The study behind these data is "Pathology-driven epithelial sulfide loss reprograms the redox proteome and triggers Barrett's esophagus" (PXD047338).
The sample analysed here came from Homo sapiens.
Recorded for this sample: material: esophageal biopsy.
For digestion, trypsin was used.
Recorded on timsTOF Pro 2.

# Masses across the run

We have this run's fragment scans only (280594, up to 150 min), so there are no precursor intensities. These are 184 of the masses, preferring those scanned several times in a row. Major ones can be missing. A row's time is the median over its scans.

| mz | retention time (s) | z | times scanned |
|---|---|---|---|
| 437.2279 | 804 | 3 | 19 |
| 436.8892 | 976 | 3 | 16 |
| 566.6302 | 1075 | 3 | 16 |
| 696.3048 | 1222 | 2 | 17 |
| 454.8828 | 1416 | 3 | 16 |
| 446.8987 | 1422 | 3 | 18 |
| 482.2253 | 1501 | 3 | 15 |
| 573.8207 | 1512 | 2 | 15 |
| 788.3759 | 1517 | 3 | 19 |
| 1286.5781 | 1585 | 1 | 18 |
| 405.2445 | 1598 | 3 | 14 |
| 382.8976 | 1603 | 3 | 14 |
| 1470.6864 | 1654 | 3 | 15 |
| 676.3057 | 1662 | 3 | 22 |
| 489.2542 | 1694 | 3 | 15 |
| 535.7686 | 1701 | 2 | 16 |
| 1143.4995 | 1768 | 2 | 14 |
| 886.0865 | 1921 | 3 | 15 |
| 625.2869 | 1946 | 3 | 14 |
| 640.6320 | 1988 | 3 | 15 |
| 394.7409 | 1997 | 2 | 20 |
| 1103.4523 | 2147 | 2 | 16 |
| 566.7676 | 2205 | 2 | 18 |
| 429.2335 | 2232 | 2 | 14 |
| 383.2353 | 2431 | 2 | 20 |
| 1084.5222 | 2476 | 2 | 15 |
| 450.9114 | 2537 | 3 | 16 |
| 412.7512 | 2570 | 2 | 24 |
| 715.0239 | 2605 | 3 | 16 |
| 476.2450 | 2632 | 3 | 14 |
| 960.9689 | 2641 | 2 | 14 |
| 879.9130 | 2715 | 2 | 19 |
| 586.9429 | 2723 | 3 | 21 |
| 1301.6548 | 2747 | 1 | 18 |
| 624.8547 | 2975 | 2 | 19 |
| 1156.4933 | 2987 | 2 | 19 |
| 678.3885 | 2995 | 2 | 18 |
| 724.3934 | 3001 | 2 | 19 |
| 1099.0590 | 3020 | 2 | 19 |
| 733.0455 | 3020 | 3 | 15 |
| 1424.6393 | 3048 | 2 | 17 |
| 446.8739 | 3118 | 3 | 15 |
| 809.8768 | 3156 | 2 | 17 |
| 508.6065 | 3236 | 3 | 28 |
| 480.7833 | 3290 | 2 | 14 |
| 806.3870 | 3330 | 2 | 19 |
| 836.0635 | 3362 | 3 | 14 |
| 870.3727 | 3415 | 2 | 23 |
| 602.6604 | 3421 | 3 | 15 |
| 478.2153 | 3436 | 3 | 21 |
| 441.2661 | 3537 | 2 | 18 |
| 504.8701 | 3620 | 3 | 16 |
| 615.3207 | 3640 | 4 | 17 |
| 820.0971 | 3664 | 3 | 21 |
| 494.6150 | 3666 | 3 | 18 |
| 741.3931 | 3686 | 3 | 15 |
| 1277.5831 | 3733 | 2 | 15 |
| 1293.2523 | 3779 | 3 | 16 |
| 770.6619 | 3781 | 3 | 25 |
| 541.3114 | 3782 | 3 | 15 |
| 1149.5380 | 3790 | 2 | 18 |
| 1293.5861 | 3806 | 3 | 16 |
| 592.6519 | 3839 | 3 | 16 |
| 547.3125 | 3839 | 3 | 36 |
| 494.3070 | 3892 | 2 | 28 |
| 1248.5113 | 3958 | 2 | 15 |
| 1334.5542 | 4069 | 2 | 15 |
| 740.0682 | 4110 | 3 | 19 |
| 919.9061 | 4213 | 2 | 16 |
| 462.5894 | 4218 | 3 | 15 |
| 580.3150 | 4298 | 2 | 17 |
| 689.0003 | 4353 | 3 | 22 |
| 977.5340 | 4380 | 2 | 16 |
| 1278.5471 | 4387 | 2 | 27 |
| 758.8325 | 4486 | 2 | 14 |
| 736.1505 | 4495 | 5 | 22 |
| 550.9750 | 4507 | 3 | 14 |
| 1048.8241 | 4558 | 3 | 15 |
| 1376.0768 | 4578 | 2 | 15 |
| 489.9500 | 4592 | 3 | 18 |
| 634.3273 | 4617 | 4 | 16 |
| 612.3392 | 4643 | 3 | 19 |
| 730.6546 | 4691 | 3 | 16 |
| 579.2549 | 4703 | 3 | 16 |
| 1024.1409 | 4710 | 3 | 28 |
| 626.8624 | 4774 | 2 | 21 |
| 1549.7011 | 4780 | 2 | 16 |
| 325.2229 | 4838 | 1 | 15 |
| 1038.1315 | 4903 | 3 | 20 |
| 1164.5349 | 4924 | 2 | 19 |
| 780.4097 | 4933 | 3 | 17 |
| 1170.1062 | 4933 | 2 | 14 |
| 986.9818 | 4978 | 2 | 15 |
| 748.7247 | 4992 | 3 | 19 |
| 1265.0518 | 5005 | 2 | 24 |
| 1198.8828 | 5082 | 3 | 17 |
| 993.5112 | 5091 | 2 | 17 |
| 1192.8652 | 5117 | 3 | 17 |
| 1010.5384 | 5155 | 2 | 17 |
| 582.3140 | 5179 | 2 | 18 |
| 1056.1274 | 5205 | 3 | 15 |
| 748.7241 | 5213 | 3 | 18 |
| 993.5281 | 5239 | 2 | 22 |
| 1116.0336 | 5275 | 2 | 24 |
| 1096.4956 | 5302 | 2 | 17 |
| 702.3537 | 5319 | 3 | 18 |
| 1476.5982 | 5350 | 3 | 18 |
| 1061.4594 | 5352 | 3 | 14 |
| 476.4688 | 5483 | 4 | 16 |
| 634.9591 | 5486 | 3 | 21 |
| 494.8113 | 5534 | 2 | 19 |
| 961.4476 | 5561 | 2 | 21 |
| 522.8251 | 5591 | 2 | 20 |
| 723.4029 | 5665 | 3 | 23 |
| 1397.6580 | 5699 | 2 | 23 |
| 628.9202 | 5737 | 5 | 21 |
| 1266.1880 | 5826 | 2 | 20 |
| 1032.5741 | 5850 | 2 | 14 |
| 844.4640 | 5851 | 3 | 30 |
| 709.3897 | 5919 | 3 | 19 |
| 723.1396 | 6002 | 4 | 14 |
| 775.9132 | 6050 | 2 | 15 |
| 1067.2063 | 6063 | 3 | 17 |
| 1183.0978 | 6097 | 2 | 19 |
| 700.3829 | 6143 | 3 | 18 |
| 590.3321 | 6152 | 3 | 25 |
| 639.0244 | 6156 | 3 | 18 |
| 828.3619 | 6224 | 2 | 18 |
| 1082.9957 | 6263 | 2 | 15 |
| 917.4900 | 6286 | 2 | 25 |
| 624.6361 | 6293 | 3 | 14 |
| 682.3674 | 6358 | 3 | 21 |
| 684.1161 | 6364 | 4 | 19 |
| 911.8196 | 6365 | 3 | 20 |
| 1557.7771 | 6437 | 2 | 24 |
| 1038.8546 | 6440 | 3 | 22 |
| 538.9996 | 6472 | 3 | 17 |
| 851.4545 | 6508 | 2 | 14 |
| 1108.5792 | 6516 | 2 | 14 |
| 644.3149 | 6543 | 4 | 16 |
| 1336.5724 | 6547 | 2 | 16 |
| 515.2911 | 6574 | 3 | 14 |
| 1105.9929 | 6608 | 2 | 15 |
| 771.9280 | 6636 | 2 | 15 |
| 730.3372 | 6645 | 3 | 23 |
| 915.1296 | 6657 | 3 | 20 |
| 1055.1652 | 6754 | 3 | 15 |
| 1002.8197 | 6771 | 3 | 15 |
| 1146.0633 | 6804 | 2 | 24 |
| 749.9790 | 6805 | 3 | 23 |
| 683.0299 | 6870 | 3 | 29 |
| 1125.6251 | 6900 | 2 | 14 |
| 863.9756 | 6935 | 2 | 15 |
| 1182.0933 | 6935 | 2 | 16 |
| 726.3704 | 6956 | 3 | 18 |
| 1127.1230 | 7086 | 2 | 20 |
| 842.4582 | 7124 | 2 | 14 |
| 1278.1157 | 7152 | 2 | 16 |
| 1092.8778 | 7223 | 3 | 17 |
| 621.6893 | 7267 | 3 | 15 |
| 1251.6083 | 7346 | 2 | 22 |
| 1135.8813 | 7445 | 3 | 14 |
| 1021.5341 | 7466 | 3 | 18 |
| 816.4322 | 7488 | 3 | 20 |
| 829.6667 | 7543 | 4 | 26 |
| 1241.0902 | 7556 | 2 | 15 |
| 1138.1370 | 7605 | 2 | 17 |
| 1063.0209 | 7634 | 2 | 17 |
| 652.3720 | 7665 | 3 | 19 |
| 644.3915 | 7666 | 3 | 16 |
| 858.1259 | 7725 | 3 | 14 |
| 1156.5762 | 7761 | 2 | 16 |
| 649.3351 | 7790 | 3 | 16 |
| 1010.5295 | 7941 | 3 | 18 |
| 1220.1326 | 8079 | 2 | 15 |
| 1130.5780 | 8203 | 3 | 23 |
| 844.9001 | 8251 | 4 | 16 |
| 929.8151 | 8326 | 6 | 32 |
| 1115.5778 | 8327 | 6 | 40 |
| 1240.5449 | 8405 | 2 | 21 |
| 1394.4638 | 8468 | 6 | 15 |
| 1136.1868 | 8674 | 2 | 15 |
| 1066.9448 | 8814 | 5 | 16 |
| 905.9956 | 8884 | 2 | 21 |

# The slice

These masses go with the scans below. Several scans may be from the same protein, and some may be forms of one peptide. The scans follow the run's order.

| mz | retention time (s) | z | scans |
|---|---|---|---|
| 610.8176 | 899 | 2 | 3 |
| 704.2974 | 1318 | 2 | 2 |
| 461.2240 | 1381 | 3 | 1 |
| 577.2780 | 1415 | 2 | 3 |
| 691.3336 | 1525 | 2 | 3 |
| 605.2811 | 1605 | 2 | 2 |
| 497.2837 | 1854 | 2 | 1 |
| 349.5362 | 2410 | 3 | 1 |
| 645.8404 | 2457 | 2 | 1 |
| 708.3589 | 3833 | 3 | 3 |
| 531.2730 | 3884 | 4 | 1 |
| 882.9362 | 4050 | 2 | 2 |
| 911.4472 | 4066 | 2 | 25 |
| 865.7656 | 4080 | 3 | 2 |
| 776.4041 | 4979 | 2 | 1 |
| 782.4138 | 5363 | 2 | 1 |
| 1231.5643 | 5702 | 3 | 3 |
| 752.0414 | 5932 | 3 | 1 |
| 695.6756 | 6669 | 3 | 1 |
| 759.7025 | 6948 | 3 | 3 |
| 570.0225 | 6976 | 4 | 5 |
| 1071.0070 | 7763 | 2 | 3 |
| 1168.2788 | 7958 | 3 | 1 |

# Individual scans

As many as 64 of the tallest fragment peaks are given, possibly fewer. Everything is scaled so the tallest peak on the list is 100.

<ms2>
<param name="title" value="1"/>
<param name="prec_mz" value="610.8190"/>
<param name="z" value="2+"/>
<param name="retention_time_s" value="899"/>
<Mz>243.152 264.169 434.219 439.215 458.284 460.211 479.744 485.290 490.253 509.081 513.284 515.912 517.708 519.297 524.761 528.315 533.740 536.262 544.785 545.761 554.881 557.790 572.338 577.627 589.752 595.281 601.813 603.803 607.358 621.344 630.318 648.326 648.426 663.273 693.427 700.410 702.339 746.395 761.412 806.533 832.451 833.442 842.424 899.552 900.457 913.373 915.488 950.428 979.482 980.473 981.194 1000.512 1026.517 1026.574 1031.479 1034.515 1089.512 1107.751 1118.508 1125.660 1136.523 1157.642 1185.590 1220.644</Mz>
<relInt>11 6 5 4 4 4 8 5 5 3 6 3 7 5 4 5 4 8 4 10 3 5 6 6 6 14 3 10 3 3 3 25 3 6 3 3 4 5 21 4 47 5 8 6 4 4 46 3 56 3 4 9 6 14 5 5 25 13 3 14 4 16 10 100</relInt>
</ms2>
Suggested sequence: LQM(+15.99)AIEESKR, probability 0.99
Fragment matches:
490.253 y8^2+
519.297 y4
545.761 y9-NH3^2+
601.813 parent-H2O^2+
630.318 y5-H2O
648.326 y5
702.339 b6
761.412 y6
832.451 y7
915.488 y8-CH4SO
979.482 y8

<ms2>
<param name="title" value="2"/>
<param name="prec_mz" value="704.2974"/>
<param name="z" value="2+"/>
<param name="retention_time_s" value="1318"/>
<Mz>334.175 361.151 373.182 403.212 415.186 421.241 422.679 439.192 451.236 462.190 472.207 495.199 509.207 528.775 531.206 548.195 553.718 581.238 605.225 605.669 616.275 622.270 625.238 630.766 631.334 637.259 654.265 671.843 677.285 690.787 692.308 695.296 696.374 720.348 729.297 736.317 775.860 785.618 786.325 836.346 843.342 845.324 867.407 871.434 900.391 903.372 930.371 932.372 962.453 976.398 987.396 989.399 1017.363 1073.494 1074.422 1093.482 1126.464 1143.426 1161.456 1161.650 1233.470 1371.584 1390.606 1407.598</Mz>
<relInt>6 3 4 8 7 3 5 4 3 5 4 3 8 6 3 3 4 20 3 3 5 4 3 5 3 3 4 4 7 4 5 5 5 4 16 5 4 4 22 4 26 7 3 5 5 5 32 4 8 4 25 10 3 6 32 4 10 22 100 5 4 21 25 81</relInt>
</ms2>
Suggested sequence: FVSSGSGGGYGGGM(+31.99)R, probability 0.85
Fragment matches:
334.175 b3
509.207 y5
581.238 y13^2+
630.766 y14^2+
695.296 parent-H2O^2+
729.297 y7
736.317 b9
786.325 y8
843.342 y9
930.371 y10
987.396 y11
1074.422 y12
1143.426 y13-H2O
1161.456 y13
1233.470 b14
1407.598 parent

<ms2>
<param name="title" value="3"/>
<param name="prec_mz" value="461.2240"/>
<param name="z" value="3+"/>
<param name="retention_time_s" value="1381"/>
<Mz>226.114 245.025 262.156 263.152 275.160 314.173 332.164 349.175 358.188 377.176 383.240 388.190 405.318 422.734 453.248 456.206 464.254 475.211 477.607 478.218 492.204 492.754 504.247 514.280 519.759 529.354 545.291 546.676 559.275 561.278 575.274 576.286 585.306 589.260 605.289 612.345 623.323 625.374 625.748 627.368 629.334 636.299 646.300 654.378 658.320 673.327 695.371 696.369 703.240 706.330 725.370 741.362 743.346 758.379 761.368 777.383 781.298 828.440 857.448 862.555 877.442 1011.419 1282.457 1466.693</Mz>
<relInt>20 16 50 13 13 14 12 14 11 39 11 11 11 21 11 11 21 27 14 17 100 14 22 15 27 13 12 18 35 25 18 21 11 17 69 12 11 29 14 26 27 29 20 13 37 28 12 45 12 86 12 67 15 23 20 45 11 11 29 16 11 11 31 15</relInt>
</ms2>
Suggested sequence: DKIM(+15.99)ATTIDN(+0.98)SR, probability 0.99
Fragment matches:
262.156 y2
332.164 int. IM(+15.99)A
377.176 y3
492.204 y4
504.247 b4
605.289 y5
658.320 b6-H2O
706.330 y6
777.383 b7

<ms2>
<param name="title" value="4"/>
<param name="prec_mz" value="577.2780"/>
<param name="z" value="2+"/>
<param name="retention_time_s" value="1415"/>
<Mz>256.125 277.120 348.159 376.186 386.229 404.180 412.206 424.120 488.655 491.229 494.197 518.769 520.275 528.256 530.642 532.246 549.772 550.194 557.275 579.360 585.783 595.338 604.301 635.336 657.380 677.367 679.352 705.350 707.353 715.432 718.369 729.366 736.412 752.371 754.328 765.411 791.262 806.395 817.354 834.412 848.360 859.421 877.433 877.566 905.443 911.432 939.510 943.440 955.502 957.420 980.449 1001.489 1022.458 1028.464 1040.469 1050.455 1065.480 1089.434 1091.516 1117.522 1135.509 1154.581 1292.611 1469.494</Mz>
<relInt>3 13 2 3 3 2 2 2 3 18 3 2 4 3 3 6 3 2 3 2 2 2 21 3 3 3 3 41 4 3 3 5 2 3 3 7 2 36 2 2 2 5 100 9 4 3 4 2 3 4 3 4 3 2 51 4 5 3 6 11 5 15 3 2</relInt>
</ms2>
Suggested sequence: IM(+31.99)ATTIDNSR, probability 0.90
Fragment matches:
277.120 b2
348.159 b3
532.246 b5-H2O
604.301 y5
705.350 y6
806.395 y7
859.421 y8-H2O
877.433 y8
1022.458 y9-H2O
1040.469 y9

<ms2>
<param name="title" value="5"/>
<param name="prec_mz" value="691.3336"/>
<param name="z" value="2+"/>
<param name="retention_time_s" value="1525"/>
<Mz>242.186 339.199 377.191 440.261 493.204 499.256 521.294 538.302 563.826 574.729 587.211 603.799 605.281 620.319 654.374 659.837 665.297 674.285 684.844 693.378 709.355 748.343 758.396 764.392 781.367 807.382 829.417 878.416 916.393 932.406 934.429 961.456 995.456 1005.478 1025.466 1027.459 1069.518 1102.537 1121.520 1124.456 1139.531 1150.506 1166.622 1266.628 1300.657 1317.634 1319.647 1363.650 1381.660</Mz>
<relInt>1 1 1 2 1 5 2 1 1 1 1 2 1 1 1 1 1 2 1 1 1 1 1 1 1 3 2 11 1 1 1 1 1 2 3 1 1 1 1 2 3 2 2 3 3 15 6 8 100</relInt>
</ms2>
Suggested sequence: DKIM(+15.99)ATTIDN(+0.98)SR, probability 0.75
Fragment matches:
339.199 b3-H2O
605.281 y5
807.382 y7
878.416 y8
961.456 y9-CH4SO
1005.478 b9
1025.466 y9
1121.520 y10-NH3
1266.628 y11
1381.660 parent

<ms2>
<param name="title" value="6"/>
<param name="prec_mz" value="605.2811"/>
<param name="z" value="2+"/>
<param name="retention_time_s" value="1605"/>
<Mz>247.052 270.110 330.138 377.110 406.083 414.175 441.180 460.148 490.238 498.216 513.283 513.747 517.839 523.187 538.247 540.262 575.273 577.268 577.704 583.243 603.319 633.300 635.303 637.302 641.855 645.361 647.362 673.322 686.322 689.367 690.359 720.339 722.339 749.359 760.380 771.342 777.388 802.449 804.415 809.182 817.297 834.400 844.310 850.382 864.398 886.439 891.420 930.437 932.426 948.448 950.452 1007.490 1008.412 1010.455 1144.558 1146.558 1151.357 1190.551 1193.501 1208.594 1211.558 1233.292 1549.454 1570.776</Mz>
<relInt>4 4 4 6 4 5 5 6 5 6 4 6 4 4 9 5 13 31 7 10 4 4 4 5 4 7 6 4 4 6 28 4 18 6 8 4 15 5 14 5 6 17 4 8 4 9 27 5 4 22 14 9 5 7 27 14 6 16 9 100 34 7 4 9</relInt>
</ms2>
Suggested sequence: GGFGGGSLSGGGGSR, probability 0.99
Fragment matches:
490.238 y6
577.268 y7
633.300 b8
673.322 y8-NH3
690.359 y8
720.339 b9
777.388 y9
834.400 y10
891.420 y11
930.437 y12-H2O
948.448 y12

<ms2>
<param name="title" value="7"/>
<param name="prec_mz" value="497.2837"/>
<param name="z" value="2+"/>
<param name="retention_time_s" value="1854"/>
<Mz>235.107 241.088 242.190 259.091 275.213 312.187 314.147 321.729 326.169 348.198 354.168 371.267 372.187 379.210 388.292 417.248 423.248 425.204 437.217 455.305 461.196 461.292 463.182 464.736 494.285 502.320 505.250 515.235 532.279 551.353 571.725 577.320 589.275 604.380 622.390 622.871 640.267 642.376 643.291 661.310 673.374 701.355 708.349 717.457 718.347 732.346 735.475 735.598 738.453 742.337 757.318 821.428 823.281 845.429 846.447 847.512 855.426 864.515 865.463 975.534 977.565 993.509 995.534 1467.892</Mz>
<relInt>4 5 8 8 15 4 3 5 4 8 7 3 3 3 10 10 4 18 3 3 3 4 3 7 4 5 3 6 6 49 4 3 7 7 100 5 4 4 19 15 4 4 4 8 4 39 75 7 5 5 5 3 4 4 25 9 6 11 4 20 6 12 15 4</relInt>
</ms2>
Suggested sequence: EELAYLKK, probability 0.99
Fragment matches:
235.107 int. AY
259.091 b2
354.168 b3-H2O
371.267 y3-NH3
388.292 y3
425.204 b4-H2O
551.353 y4
622.390 y5
701.355 b6-H2O
735.475 y6
864.515 y7

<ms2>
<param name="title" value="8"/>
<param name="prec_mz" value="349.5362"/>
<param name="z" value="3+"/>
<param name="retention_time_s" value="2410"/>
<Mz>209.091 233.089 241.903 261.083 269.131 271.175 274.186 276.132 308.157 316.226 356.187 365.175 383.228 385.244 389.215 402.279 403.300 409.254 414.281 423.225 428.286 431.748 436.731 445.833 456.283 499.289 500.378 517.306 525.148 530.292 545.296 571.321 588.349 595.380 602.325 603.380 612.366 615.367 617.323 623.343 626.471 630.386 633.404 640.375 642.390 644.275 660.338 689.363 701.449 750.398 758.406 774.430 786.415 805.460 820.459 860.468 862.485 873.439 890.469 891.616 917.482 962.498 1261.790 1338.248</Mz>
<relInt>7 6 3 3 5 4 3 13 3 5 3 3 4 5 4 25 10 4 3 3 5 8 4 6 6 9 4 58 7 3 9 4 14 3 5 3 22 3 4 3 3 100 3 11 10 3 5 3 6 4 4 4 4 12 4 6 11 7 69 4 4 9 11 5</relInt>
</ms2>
Suggested sequence: LAS(-18.01)YLDKVR, probability 0.85
Fragment matches:
274.186 y2
402.279 y3
423.225 y7-NH3^2+
431.748 y7^2+
499.289 y4-H2O
517.306 y4
530.292 b5
630.386 y5
862.485 y7

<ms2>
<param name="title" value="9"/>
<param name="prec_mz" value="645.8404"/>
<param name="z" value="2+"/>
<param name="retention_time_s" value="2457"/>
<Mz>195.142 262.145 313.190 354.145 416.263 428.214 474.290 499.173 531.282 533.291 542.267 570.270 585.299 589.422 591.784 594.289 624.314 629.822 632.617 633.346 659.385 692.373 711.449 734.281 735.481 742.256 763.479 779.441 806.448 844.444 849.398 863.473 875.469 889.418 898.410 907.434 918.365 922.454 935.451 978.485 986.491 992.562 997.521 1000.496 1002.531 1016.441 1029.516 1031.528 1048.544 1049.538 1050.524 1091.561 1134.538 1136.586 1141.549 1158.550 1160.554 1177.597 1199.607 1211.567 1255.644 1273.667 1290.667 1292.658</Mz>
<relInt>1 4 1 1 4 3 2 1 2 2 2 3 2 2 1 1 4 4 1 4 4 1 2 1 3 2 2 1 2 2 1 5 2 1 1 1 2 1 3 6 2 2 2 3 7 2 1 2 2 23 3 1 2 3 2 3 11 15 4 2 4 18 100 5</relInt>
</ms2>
Suggested sequence: IQADGFKDQLR, probability 0.99
Fragment matches:
313.190 b3
416.263 y3
428.214 b4
531.282 y4
659.385 y5
806.448 y6
863.473 y7
978.485 y8
1031.528 y9-H2O
1049.538 y9
1160.554 y10-NH3
1177.597 y10

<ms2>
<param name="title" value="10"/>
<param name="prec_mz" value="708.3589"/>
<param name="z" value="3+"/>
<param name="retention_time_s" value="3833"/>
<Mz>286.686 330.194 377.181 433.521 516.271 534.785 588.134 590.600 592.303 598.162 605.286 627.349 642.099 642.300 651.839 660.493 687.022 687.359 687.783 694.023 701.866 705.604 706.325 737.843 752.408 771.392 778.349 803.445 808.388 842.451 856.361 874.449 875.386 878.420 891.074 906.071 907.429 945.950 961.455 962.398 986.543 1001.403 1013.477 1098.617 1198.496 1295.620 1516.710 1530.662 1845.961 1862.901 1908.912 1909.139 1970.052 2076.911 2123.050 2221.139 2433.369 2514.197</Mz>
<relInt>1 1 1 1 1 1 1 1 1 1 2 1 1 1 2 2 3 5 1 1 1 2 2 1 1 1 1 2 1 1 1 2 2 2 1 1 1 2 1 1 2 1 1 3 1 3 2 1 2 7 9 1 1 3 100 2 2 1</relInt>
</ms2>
Compared with scan 3, the neutral mass is about 741.40 Da heavier. Shared peaks include that scan's y3, y5 and y6.
Suggested sequence: TIEELRDKIM(+15.99)ATTIDN(+0.98)SR, probability 0.65
Fragment matches:
377.181 y3
605.286 y5
687.022 parent-CH4SO^3+
687.359 parent-CH4SO^3+ isotope
706.325 y6
878.420 y8
945.950 y16-H2O^2+
961.455 y9-CH4SO
1098.617 b9
1908.912 y16
2123.050 parent

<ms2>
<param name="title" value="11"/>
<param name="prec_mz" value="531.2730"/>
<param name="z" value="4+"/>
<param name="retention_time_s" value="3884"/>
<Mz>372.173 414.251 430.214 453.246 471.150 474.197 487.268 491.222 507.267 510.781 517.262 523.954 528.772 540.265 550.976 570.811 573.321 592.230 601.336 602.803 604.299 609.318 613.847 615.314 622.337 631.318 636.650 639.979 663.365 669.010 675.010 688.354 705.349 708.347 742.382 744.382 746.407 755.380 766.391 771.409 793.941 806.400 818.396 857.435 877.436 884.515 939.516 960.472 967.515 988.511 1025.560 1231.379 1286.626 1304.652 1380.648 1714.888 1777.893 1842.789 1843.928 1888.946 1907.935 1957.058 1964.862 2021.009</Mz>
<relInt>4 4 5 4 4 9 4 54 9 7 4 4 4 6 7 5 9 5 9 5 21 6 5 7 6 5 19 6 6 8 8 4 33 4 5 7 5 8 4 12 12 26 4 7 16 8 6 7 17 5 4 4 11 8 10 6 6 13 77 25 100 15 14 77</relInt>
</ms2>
Compared with scan 4, the neutral mass is about 968.52 Da heavier. Shared peaks include scan 4's y5, y6, y7 and y8.
Suggested sequence: TIEELRDKIM(+15.99)ATTIDNSR, probability 0.90
Fragment matches:
372.173 int. IEE
430.214 y8-H2O^2+
474.197 y4-NH3
491.222 y4
604.299 y5
636.650 y16^3+
705.349 y6
806.400 y7
857.435 b7
877.436 y8
960.472 y9-CH4SO
967.515 b8-H2O
1380.648 y12
1843.928 b16-NH3
1907.935 y16
2021.009 y17

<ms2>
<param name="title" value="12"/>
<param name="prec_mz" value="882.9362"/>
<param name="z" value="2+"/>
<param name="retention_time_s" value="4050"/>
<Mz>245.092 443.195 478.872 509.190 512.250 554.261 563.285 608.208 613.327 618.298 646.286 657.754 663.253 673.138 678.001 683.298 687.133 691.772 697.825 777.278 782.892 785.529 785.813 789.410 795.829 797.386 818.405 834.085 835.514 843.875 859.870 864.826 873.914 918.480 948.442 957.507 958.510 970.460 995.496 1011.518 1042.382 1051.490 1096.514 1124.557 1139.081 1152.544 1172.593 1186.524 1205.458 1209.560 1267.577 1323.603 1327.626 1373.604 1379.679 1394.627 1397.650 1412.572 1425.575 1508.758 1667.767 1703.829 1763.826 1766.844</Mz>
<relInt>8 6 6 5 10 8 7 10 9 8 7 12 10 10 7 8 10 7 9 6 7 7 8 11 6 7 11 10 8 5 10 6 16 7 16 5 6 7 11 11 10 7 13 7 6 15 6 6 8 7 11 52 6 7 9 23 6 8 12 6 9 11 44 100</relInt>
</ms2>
Suggested sequence: GSLLAGGGGFGGGSLSGGGGSR, probability 0.60
Fragment matches:
613.327 b8
697.825 y18^2+
873.914 parent-H2O^2+
948.442 y12
970.460 b13-H2O
1152.544 y14
1209.560 y15
1323.603 y17
1394.627 y18

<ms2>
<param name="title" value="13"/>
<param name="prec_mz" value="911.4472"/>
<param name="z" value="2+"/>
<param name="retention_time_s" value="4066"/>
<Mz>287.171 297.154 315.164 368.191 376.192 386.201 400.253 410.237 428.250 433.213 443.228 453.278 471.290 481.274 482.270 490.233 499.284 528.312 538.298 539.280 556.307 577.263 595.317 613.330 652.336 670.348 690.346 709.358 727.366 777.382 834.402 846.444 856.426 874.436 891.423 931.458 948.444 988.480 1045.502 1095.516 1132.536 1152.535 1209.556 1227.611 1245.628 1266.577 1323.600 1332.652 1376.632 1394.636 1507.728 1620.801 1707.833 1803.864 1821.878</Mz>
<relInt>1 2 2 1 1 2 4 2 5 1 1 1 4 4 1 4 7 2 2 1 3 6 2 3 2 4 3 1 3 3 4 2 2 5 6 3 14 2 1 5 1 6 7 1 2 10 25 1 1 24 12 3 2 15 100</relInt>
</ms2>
Against scan 6, this peptide measures about 612.33 Da heavier. Recurring here: scan 6's y6, y7, y8, y9, y10, y11 and y12. Moved by the same mass: scan 6's b9 to 1332.652 (b17 here).
Suggested sequence: GGSLLAGGGGFGGGSLSGGGGSR, probability 0.99
Fragment matches:
287.171 a4
297.154 b4-H2O
315.164 b4
376.192 y4
400.253 a5
410.237 b5-H2O
428.250 b5
433.213 y5
471.290 a6
481.274 b6-H2O
490.233 y6
499.284 b6
528.312 a7
538.298 b7-H2O
556.307 b7
577.263 y7
595.317 b8-H2O
613.330 b8
652.336 b9-H2O
670.348 b9
690.346 y8
709.358 b10-H2O
727.366 b10
777.382 y9
834.402 y10
846.444 a11
856.426 b11-H2O
874.436 b11
891.423 y11
931.458 b12
948.444 y12
988.480 b13
1045.502 b14
1095.516 y13
1132.536 b15
1152.535 y14
1209.556 y15
1227.611 b16-H2O
1266.577 y16
1323.600 y17
1332.652 b17
1376.632 y18-H2O
1394.636 y18
1507.728 y19
1620.801 y20
1707.833 y21
1821.878 parent

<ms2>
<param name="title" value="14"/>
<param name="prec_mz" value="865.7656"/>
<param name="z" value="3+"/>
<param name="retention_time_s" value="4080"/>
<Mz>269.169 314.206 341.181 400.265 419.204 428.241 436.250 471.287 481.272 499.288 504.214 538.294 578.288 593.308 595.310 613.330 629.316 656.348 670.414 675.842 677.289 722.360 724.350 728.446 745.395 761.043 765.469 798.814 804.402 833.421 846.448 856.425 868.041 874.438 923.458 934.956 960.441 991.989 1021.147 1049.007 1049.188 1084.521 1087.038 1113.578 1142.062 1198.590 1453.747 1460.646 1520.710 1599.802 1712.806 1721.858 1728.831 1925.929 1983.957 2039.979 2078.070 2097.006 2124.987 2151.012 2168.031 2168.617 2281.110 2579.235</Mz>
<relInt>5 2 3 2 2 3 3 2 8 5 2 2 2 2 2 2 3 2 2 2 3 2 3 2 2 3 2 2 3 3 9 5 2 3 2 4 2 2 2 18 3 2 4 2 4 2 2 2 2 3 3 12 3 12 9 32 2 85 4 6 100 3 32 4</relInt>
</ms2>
Suggested sequence: GGSLLAGGGGFGGGSLSGGGGSR(+14.02)SISASSAR, probability 0.35
Fragment matches:
314.206 int. SLL
481.272 b6-H2O
499.288 b6
538.294 b7-H2O
578.288 y6
595.310 b8-H2O
613.330 b8
675.842 y15^2+
804.402 y18^2+
846.448 a11
856.425 b11-H2O
874.438 b11
934.956 y21^2+
991.989 y23^2+
1049.007 y25^2+
1084.521 y26^2+
1721.858 y20
1925.929 y22
2039.979 y24
2097.006 y25
2151.012 y26-NH3
2168.031 y26
2281.110 y27

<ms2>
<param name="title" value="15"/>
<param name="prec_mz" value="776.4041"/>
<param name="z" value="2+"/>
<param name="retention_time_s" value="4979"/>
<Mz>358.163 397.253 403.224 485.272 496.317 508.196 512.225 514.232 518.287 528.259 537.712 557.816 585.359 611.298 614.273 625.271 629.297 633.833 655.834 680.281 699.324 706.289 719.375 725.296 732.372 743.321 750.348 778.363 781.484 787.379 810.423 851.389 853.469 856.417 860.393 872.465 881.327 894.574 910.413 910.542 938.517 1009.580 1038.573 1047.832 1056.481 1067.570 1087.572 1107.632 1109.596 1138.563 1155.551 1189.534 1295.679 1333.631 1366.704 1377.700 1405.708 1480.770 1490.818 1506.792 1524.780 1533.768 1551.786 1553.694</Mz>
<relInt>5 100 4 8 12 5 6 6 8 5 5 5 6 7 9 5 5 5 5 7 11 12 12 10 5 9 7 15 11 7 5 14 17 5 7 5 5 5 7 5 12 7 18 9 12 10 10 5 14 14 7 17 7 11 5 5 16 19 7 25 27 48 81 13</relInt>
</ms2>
Suggested sequence: ALEEANADLEVKIH, probability 0.35
Fragment matches:
397.253 y3
496.317 y4
611.298 y11-NH3^2+
699.324 b7
732.372 y13-NH3^2+
853.469 y7
910.413 b9-NH3
1038.573 y9
1056.481 b10
1109.596 y10
1155.551 b11
1480.770 y13
1551.786 parent

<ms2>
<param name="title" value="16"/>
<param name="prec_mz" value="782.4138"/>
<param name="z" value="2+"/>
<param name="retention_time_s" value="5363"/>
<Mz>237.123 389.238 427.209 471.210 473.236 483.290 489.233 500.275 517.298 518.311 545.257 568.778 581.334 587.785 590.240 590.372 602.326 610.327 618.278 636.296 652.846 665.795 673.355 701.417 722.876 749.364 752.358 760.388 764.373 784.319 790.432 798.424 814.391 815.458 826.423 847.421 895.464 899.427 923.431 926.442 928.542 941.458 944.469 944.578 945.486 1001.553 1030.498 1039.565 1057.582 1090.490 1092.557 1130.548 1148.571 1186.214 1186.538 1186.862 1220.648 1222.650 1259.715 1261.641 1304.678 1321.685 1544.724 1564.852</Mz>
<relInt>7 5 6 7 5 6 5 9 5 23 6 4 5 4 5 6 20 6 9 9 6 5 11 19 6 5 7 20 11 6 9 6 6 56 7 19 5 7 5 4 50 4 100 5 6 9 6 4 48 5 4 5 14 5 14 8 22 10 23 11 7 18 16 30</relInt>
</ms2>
Suggested sequence: ELTYELNALQLEK, probability 0.99
Fragment matches:
389.238 y3
489.233 b4-H2O
500.275 y4-NH3
517.298 y4
618.278 b5-H2O
701.417 y6
749.364 b6
798.424 y7-NH3
815.458 y7
928.542 y8
1030.498 b9-NH3
1039.565 y9-H2O
1057.582 y9
1220.648 y10
1304.678 y11-NH3
1321.685 y11

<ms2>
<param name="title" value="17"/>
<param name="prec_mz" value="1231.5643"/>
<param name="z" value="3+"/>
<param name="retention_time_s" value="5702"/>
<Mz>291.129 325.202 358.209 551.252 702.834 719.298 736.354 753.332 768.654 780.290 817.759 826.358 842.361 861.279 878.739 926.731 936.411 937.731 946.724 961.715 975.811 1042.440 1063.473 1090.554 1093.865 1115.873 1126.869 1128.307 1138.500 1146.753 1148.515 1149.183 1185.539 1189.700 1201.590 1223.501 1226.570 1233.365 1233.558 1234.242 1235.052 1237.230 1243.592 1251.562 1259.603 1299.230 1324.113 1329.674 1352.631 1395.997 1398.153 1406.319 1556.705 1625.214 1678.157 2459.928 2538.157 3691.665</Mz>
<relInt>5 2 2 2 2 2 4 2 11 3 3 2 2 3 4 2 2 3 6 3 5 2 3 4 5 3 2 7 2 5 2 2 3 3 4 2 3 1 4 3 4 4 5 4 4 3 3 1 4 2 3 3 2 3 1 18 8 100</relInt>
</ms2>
Suggested sequence: TFGGFASSSFGEQ(+0.98)KPTGTFSSGGGSVASQGFGFSSPNK, probability 0.35; alternatively TFGGFASSSFGEQKPTGTFSSGGGSVASQ(+0.98)GFGFSSPNK, probability 0.10
The peaks do not settle the modification site.
Fragment matches, taking the likeliest candidate:
358.209 y3
736.354 y7
842.361 b9
1138.500 y11-NH3
1226.570 y12
1259.603 y26^2+
1324.113 y27^2+
1352.631 y28^2+
1556.705 y32^2+
2538.157 b27

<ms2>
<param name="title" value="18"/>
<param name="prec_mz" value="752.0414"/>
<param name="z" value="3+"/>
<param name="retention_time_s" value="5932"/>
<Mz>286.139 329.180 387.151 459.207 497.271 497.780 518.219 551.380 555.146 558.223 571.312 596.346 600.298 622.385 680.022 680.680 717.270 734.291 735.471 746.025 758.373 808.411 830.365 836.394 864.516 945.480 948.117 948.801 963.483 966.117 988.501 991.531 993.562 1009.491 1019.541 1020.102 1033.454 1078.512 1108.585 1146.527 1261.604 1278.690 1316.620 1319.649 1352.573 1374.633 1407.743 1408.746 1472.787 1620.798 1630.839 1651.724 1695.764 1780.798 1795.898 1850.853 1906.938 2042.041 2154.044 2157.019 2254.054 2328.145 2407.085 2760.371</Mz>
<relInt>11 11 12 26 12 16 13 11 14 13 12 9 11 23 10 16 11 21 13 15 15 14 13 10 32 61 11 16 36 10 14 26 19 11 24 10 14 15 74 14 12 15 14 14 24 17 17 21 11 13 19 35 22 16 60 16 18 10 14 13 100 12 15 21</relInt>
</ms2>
Against scan 7, this peptide measures about 1260.55 Da heavier. The peaks in common include scan 7's y5, y6 and y7.
Suggested sequence: TDLEM(+15.99)QIEGLN(+0.98)EELAYLKK, probability 0.99
Fragment matches:
286.139 int. GLN(+0.98)
459.207 b4
622.385 y5
717.270 b6-NH3
734.291 b6
735.471 y6
830.365 b7-NH3
864.516 y7
993.562 y8
1019.541 y17^2+
1033.454 b9
1108.585 y9
1146.527 b10
1278.690 y11
1407.743 y12
1408.746 y12 isotope
1630.839 y14-H2O
1795.898 y15
1906.938 y16-H2O

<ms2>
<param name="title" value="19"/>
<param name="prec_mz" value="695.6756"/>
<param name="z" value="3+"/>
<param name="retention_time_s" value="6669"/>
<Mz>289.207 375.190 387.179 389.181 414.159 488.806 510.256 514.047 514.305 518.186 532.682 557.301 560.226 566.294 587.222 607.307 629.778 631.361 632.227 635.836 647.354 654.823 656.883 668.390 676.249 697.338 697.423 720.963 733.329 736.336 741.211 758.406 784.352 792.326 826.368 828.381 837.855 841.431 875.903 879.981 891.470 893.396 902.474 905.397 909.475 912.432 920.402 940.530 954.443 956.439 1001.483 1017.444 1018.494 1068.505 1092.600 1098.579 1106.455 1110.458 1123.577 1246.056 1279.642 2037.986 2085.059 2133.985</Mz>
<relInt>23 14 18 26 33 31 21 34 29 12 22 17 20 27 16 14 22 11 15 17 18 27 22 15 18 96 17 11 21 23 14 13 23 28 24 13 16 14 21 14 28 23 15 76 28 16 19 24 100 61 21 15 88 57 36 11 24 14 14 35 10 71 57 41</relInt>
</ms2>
Suggested sequence: RM(+15.99)QSSADLIIQEFM(+15.99)DLR, probability 0.90
Fragment matches:
566.294 b10^2+
647.354 y10^2+
697.338 y5
792.326 b7
826.368 y6
905.397 b8
954.443 y7
956.439 y16-NH3^2+
1001.483 b9-NH3
1018.494 b9

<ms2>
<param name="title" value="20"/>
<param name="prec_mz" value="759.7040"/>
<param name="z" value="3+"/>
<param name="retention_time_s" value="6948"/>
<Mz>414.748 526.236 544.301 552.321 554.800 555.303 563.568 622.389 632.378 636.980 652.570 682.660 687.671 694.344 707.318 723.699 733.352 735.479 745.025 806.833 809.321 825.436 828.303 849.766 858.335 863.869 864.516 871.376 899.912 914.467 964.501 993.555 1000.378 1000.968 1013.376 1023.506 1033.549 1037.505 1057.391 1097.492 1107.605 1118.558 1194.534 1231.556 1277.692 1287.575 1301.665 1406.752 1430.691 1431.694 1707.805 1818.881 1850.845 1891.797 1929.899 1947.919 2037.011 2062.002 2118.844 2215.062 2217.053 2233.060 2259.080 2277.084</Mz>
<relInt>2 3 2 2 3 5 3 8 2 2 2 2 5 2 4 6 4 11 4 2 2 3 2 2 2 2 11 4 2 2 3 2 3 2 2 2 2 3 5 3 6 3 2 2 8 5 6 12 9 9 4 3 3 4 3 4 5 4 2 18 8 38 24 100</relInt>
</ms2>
Against scan 18, this peptide measures about 22.99 Da heavier. Shared peaks include scan 18's y5, y6, y7 and y8. Shifted by that mass: that scan's y15 to 1818.881.
Suggested sequence: TDLEM(+15.99)QIEGLNEELAYLKK plus an aluminium ion in place of three protons (+23.958 Da), site not determined, probability 0.90
Fragment matches:
622.389 y5
687.671 y17^3+
735.479 y6
864.516 y7
993.555 y8
1000.378 b8
1057.391 b9
1107.605 y9
1277.692 y11
1430.691 y12
1431.694 y12 isotope
1818.881 y15
1929.899 y16-H2O
1947.919 y16
2277.084 parent

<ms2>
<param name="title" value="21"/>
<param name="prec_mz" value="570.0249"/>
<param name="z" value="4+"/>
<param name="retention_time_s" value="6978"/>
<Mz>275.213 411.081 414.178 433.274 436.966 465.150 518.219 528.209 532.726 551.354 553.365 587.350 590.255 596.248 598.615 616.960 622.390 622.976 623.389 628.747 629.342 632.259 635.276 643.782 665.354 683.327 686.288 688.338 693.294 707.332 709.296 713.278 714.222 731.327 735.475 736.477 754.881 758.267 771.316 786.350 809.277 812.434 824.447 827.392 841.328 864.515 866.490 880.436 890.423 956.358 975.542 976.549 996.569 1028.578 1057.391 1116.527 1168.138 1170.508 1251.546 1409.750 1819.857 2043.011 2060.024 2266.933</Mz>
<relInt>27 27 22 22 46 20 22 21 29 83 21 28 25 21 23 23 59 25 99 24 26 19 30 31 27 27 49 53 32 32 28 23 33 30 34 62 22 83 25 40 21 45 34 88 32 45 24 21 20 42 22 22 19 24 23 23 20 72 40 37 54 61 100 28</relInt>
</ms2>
The same neutral mass as scan 20, in a different charge state and at about the same time. A modification may sit on another residue here, which would move the fragments between the two sites. The peaks in common include that scan's b9, y5, y6 and y7.
Suggested sequence: TDLEM(+15.99)QIEGLNEELAYLKK, carrying an aluminium ion in place of three protons (+23.958 Da) at an undetermined site, probability 0.90
Fragment matches:
275.213 y2
465.150 b4-H2O
551.354 y4
622.390 y5
735.475 y6
758.267 b6
824.447 y14^2+
864.515 y7
975.542 y8-H2O
976.549 y8-NH3
1057.391 b9
1170.508 b10

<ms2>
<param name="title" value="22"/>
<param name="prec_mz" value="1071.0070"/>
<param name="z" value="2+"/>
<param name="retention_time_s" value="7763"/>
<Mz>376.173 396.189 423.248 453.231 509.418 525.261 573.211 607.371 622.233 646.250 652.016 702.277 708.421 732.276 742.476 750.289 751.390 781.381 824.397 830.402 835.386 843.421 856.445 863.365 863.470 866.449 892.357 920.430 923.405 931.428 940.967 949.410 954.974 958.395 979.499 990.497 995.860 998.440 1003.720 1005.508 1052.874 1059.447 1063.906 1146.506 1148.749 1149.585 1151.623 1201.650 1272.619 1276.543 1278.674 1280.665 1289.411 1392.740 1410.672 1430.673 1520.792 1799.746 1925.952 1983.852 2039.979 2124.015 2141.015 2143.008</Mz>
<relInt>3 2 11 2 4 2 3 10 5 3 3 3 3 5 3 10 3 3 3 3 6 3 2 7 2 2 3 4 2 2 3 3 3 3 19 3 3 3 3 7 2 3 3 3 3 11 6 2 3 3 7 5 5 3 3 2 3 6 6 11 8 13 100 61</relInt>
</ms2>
Suggested sequence: TDLEM(+31.99)QIEGLNEELAYLK, probability 0.40
Fragment matches:
423.248 y3
607.371 y5
622.233 b5
732.276 b6-H2O
750.289 b6
751.390 y13-H2O^2+
863.365 b7
979.499 y8
1149.585 y10
1276.543 b11
1278.674 y11
2039.979 y17
2141.015 parent

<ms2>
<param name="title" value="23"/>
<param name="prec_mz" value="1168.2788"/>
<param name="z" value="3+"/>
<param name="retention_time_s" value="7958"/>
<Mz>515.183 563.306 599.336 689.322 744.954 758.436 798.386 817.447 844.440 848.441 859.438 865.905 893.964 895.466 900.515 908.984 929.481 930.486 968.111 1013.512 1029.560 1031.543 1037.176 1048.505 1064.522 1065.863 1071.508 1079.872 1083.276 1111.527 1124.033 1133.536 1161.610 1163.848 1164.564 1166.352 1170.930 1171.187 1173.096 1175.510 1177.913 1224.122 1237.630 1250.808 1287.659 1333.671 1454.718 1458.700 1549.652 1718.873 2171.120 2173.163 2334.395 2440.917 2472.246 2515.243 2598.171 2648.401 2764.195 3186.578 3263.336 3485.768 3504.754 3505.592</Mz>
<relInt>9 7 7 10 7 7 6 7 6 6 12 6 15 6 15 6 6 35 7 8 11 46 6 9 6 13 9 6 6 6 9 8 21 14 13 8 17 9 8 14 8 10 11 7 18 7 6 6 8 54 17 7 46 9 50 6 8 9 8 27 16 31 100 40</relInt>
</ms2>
Suggested sequence: LTPSVTPAYTPGFPSGLVPNFSSGVEPNSLQTLK, probability 0.60
Fragment matches:
599.336 b6
859.438 y16^2+
900.515 y8
908.984 y17^2+
930.486 b9
1013.512 b10-H2O
1029.560 y9
1031.543 b10
2171.120 y21
2472.246 y24

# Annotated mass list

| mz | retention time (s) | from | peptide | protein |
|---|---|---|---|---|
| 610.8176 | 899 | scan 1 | LQM(+15.99)AIEESKR | EPN1 |
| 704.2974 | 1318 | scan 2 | FVSSGSGGGYGGGM(+31.99)R | KRT15 (or a close relative), a contaminant |
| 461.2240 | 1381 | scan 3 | DKIM(+15.99)ATTIDN(+0.98)SR | KRT15 (or a close relative), a contaminant |
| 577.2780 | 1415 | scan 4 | IM(+31.99)ATTIDNSR | KRT15 (or a close relative), a contaminant |
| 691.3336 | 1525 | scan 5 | DKIM(+15.99)ATTIDN(+0.98)SR (uncertain) | KRT15 (or a close relative), a contaminant, if the peptide is right |
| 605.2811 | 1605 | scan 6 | GGFGGGSLSGGGGSR | KRT15 (or a close relative), a contaminant |
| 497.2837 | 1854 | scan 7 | EELAYLKK | KRT15 (or a close relative), a contaminant |
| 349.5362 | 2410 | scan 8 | LAS(-18.01)YLDKVR | KRT15 (or a close relative), a contaminant |
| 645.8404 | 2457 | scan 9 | IQADGFKDQLR | DST |
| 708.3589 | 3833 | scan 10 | TIEELRDKIM(+15.99)ATTIDN(+0.98)SR (uncertain) | KRT15 (or a close relative), a contaminant, if the peptide is right |
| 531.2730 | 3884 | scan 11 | TIEELRDKIM(+15.99)ATTIDNSR | KRT15 (or a close relative), a contaminant |
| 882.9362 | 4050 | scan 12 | GSLLAGGGGFGGGSLSGGGGSR (uncertain) | KRT15 (or a close relative), a contaminant, if the peptide is right |
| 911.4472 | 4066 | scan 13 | GGSLLAGGGGFGGGSLSGGGGSR | KRT15 (or a close relative), a contaminant |
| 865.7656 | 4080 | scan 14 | GGSLLAGGGGFGGGSLSGGGGSR(+14.02)SISASSAR (only a guess) | KRT15 (or a close relative), a contaminant, if the peptide is right |
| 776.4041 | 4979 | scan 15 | ALEEANADLEVKIH (only a guess) | KRT15 (or a close relative), a contaminant, if the peptide is right |
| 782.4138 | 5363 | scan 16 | ELTYELNALQLEK | DST |
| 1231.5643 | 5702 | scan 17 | TFGGFASSSFGEQ(+0.98)KPTGTFSSGGGSVASQGFGFSSPNK (only a guess) | NUP214, if the peptide is right |
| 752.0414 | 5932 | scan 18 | TDLEM(+15.99)QIEGLN(+0.98)EELAYLKK | KRT15 (or a close relative), a contaminant |
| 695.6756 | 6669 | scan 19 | RM(+15.99)QSSADLIIQEFM(+15.99)DLR | DST (or a close relative) |
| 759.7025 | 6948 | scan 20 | TDLEM(+15.99)QIEGLNEELAYLKK plus an aluminium ion in place of three protons (+23.958 Da), site not determined | KRT15 (or a close relative), a contaminant |
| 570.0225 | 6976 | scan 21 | TDLEM(+15.99)QIEGLNEELAYLKK and an aluminium ion in place of three protons (+23.958 Da), position not fixed by the fragments | KRT15 (or a close relative), a contaminant |
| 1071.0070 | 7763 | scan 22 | TDLEM(+31.99)QIEGLNEELAYLK (only a guess) | KRT15 (or a close relative), a contaminant, if the peptide is right |
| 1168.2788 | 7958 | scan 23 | LTPSVTPAYTPGFPSGLVPNFSSGVEPNSLQTLK (uncertain) | DST (or a close relative), if the peptide is right |

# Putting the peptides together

- Scans 2, 3, 4, 6, 7, 8, 11, 13, 18, 20 and 21: 9 peptides of Keratin, type I cytoskeletal 15 (KRT15, P19012), a common contaminant. These scans cover residues 20-42, 51-65, 116-124, 159-176 and 224-242 of its 456 residues. 2 of the peptides could also come from a close relative. Scans 5, 10, 12, 14, 15 and 22 may belong here too.
- Scans 9, 16 and 19: 3 peptides of Isoform 3 of Dystonin (DST, Q03001-3). These scans cover residues 1062-1078, 1384-1396 and 1616-1626 of its 2649 residues. 1 of the peptides could also come from a close relative. Scan 23 may belong here too.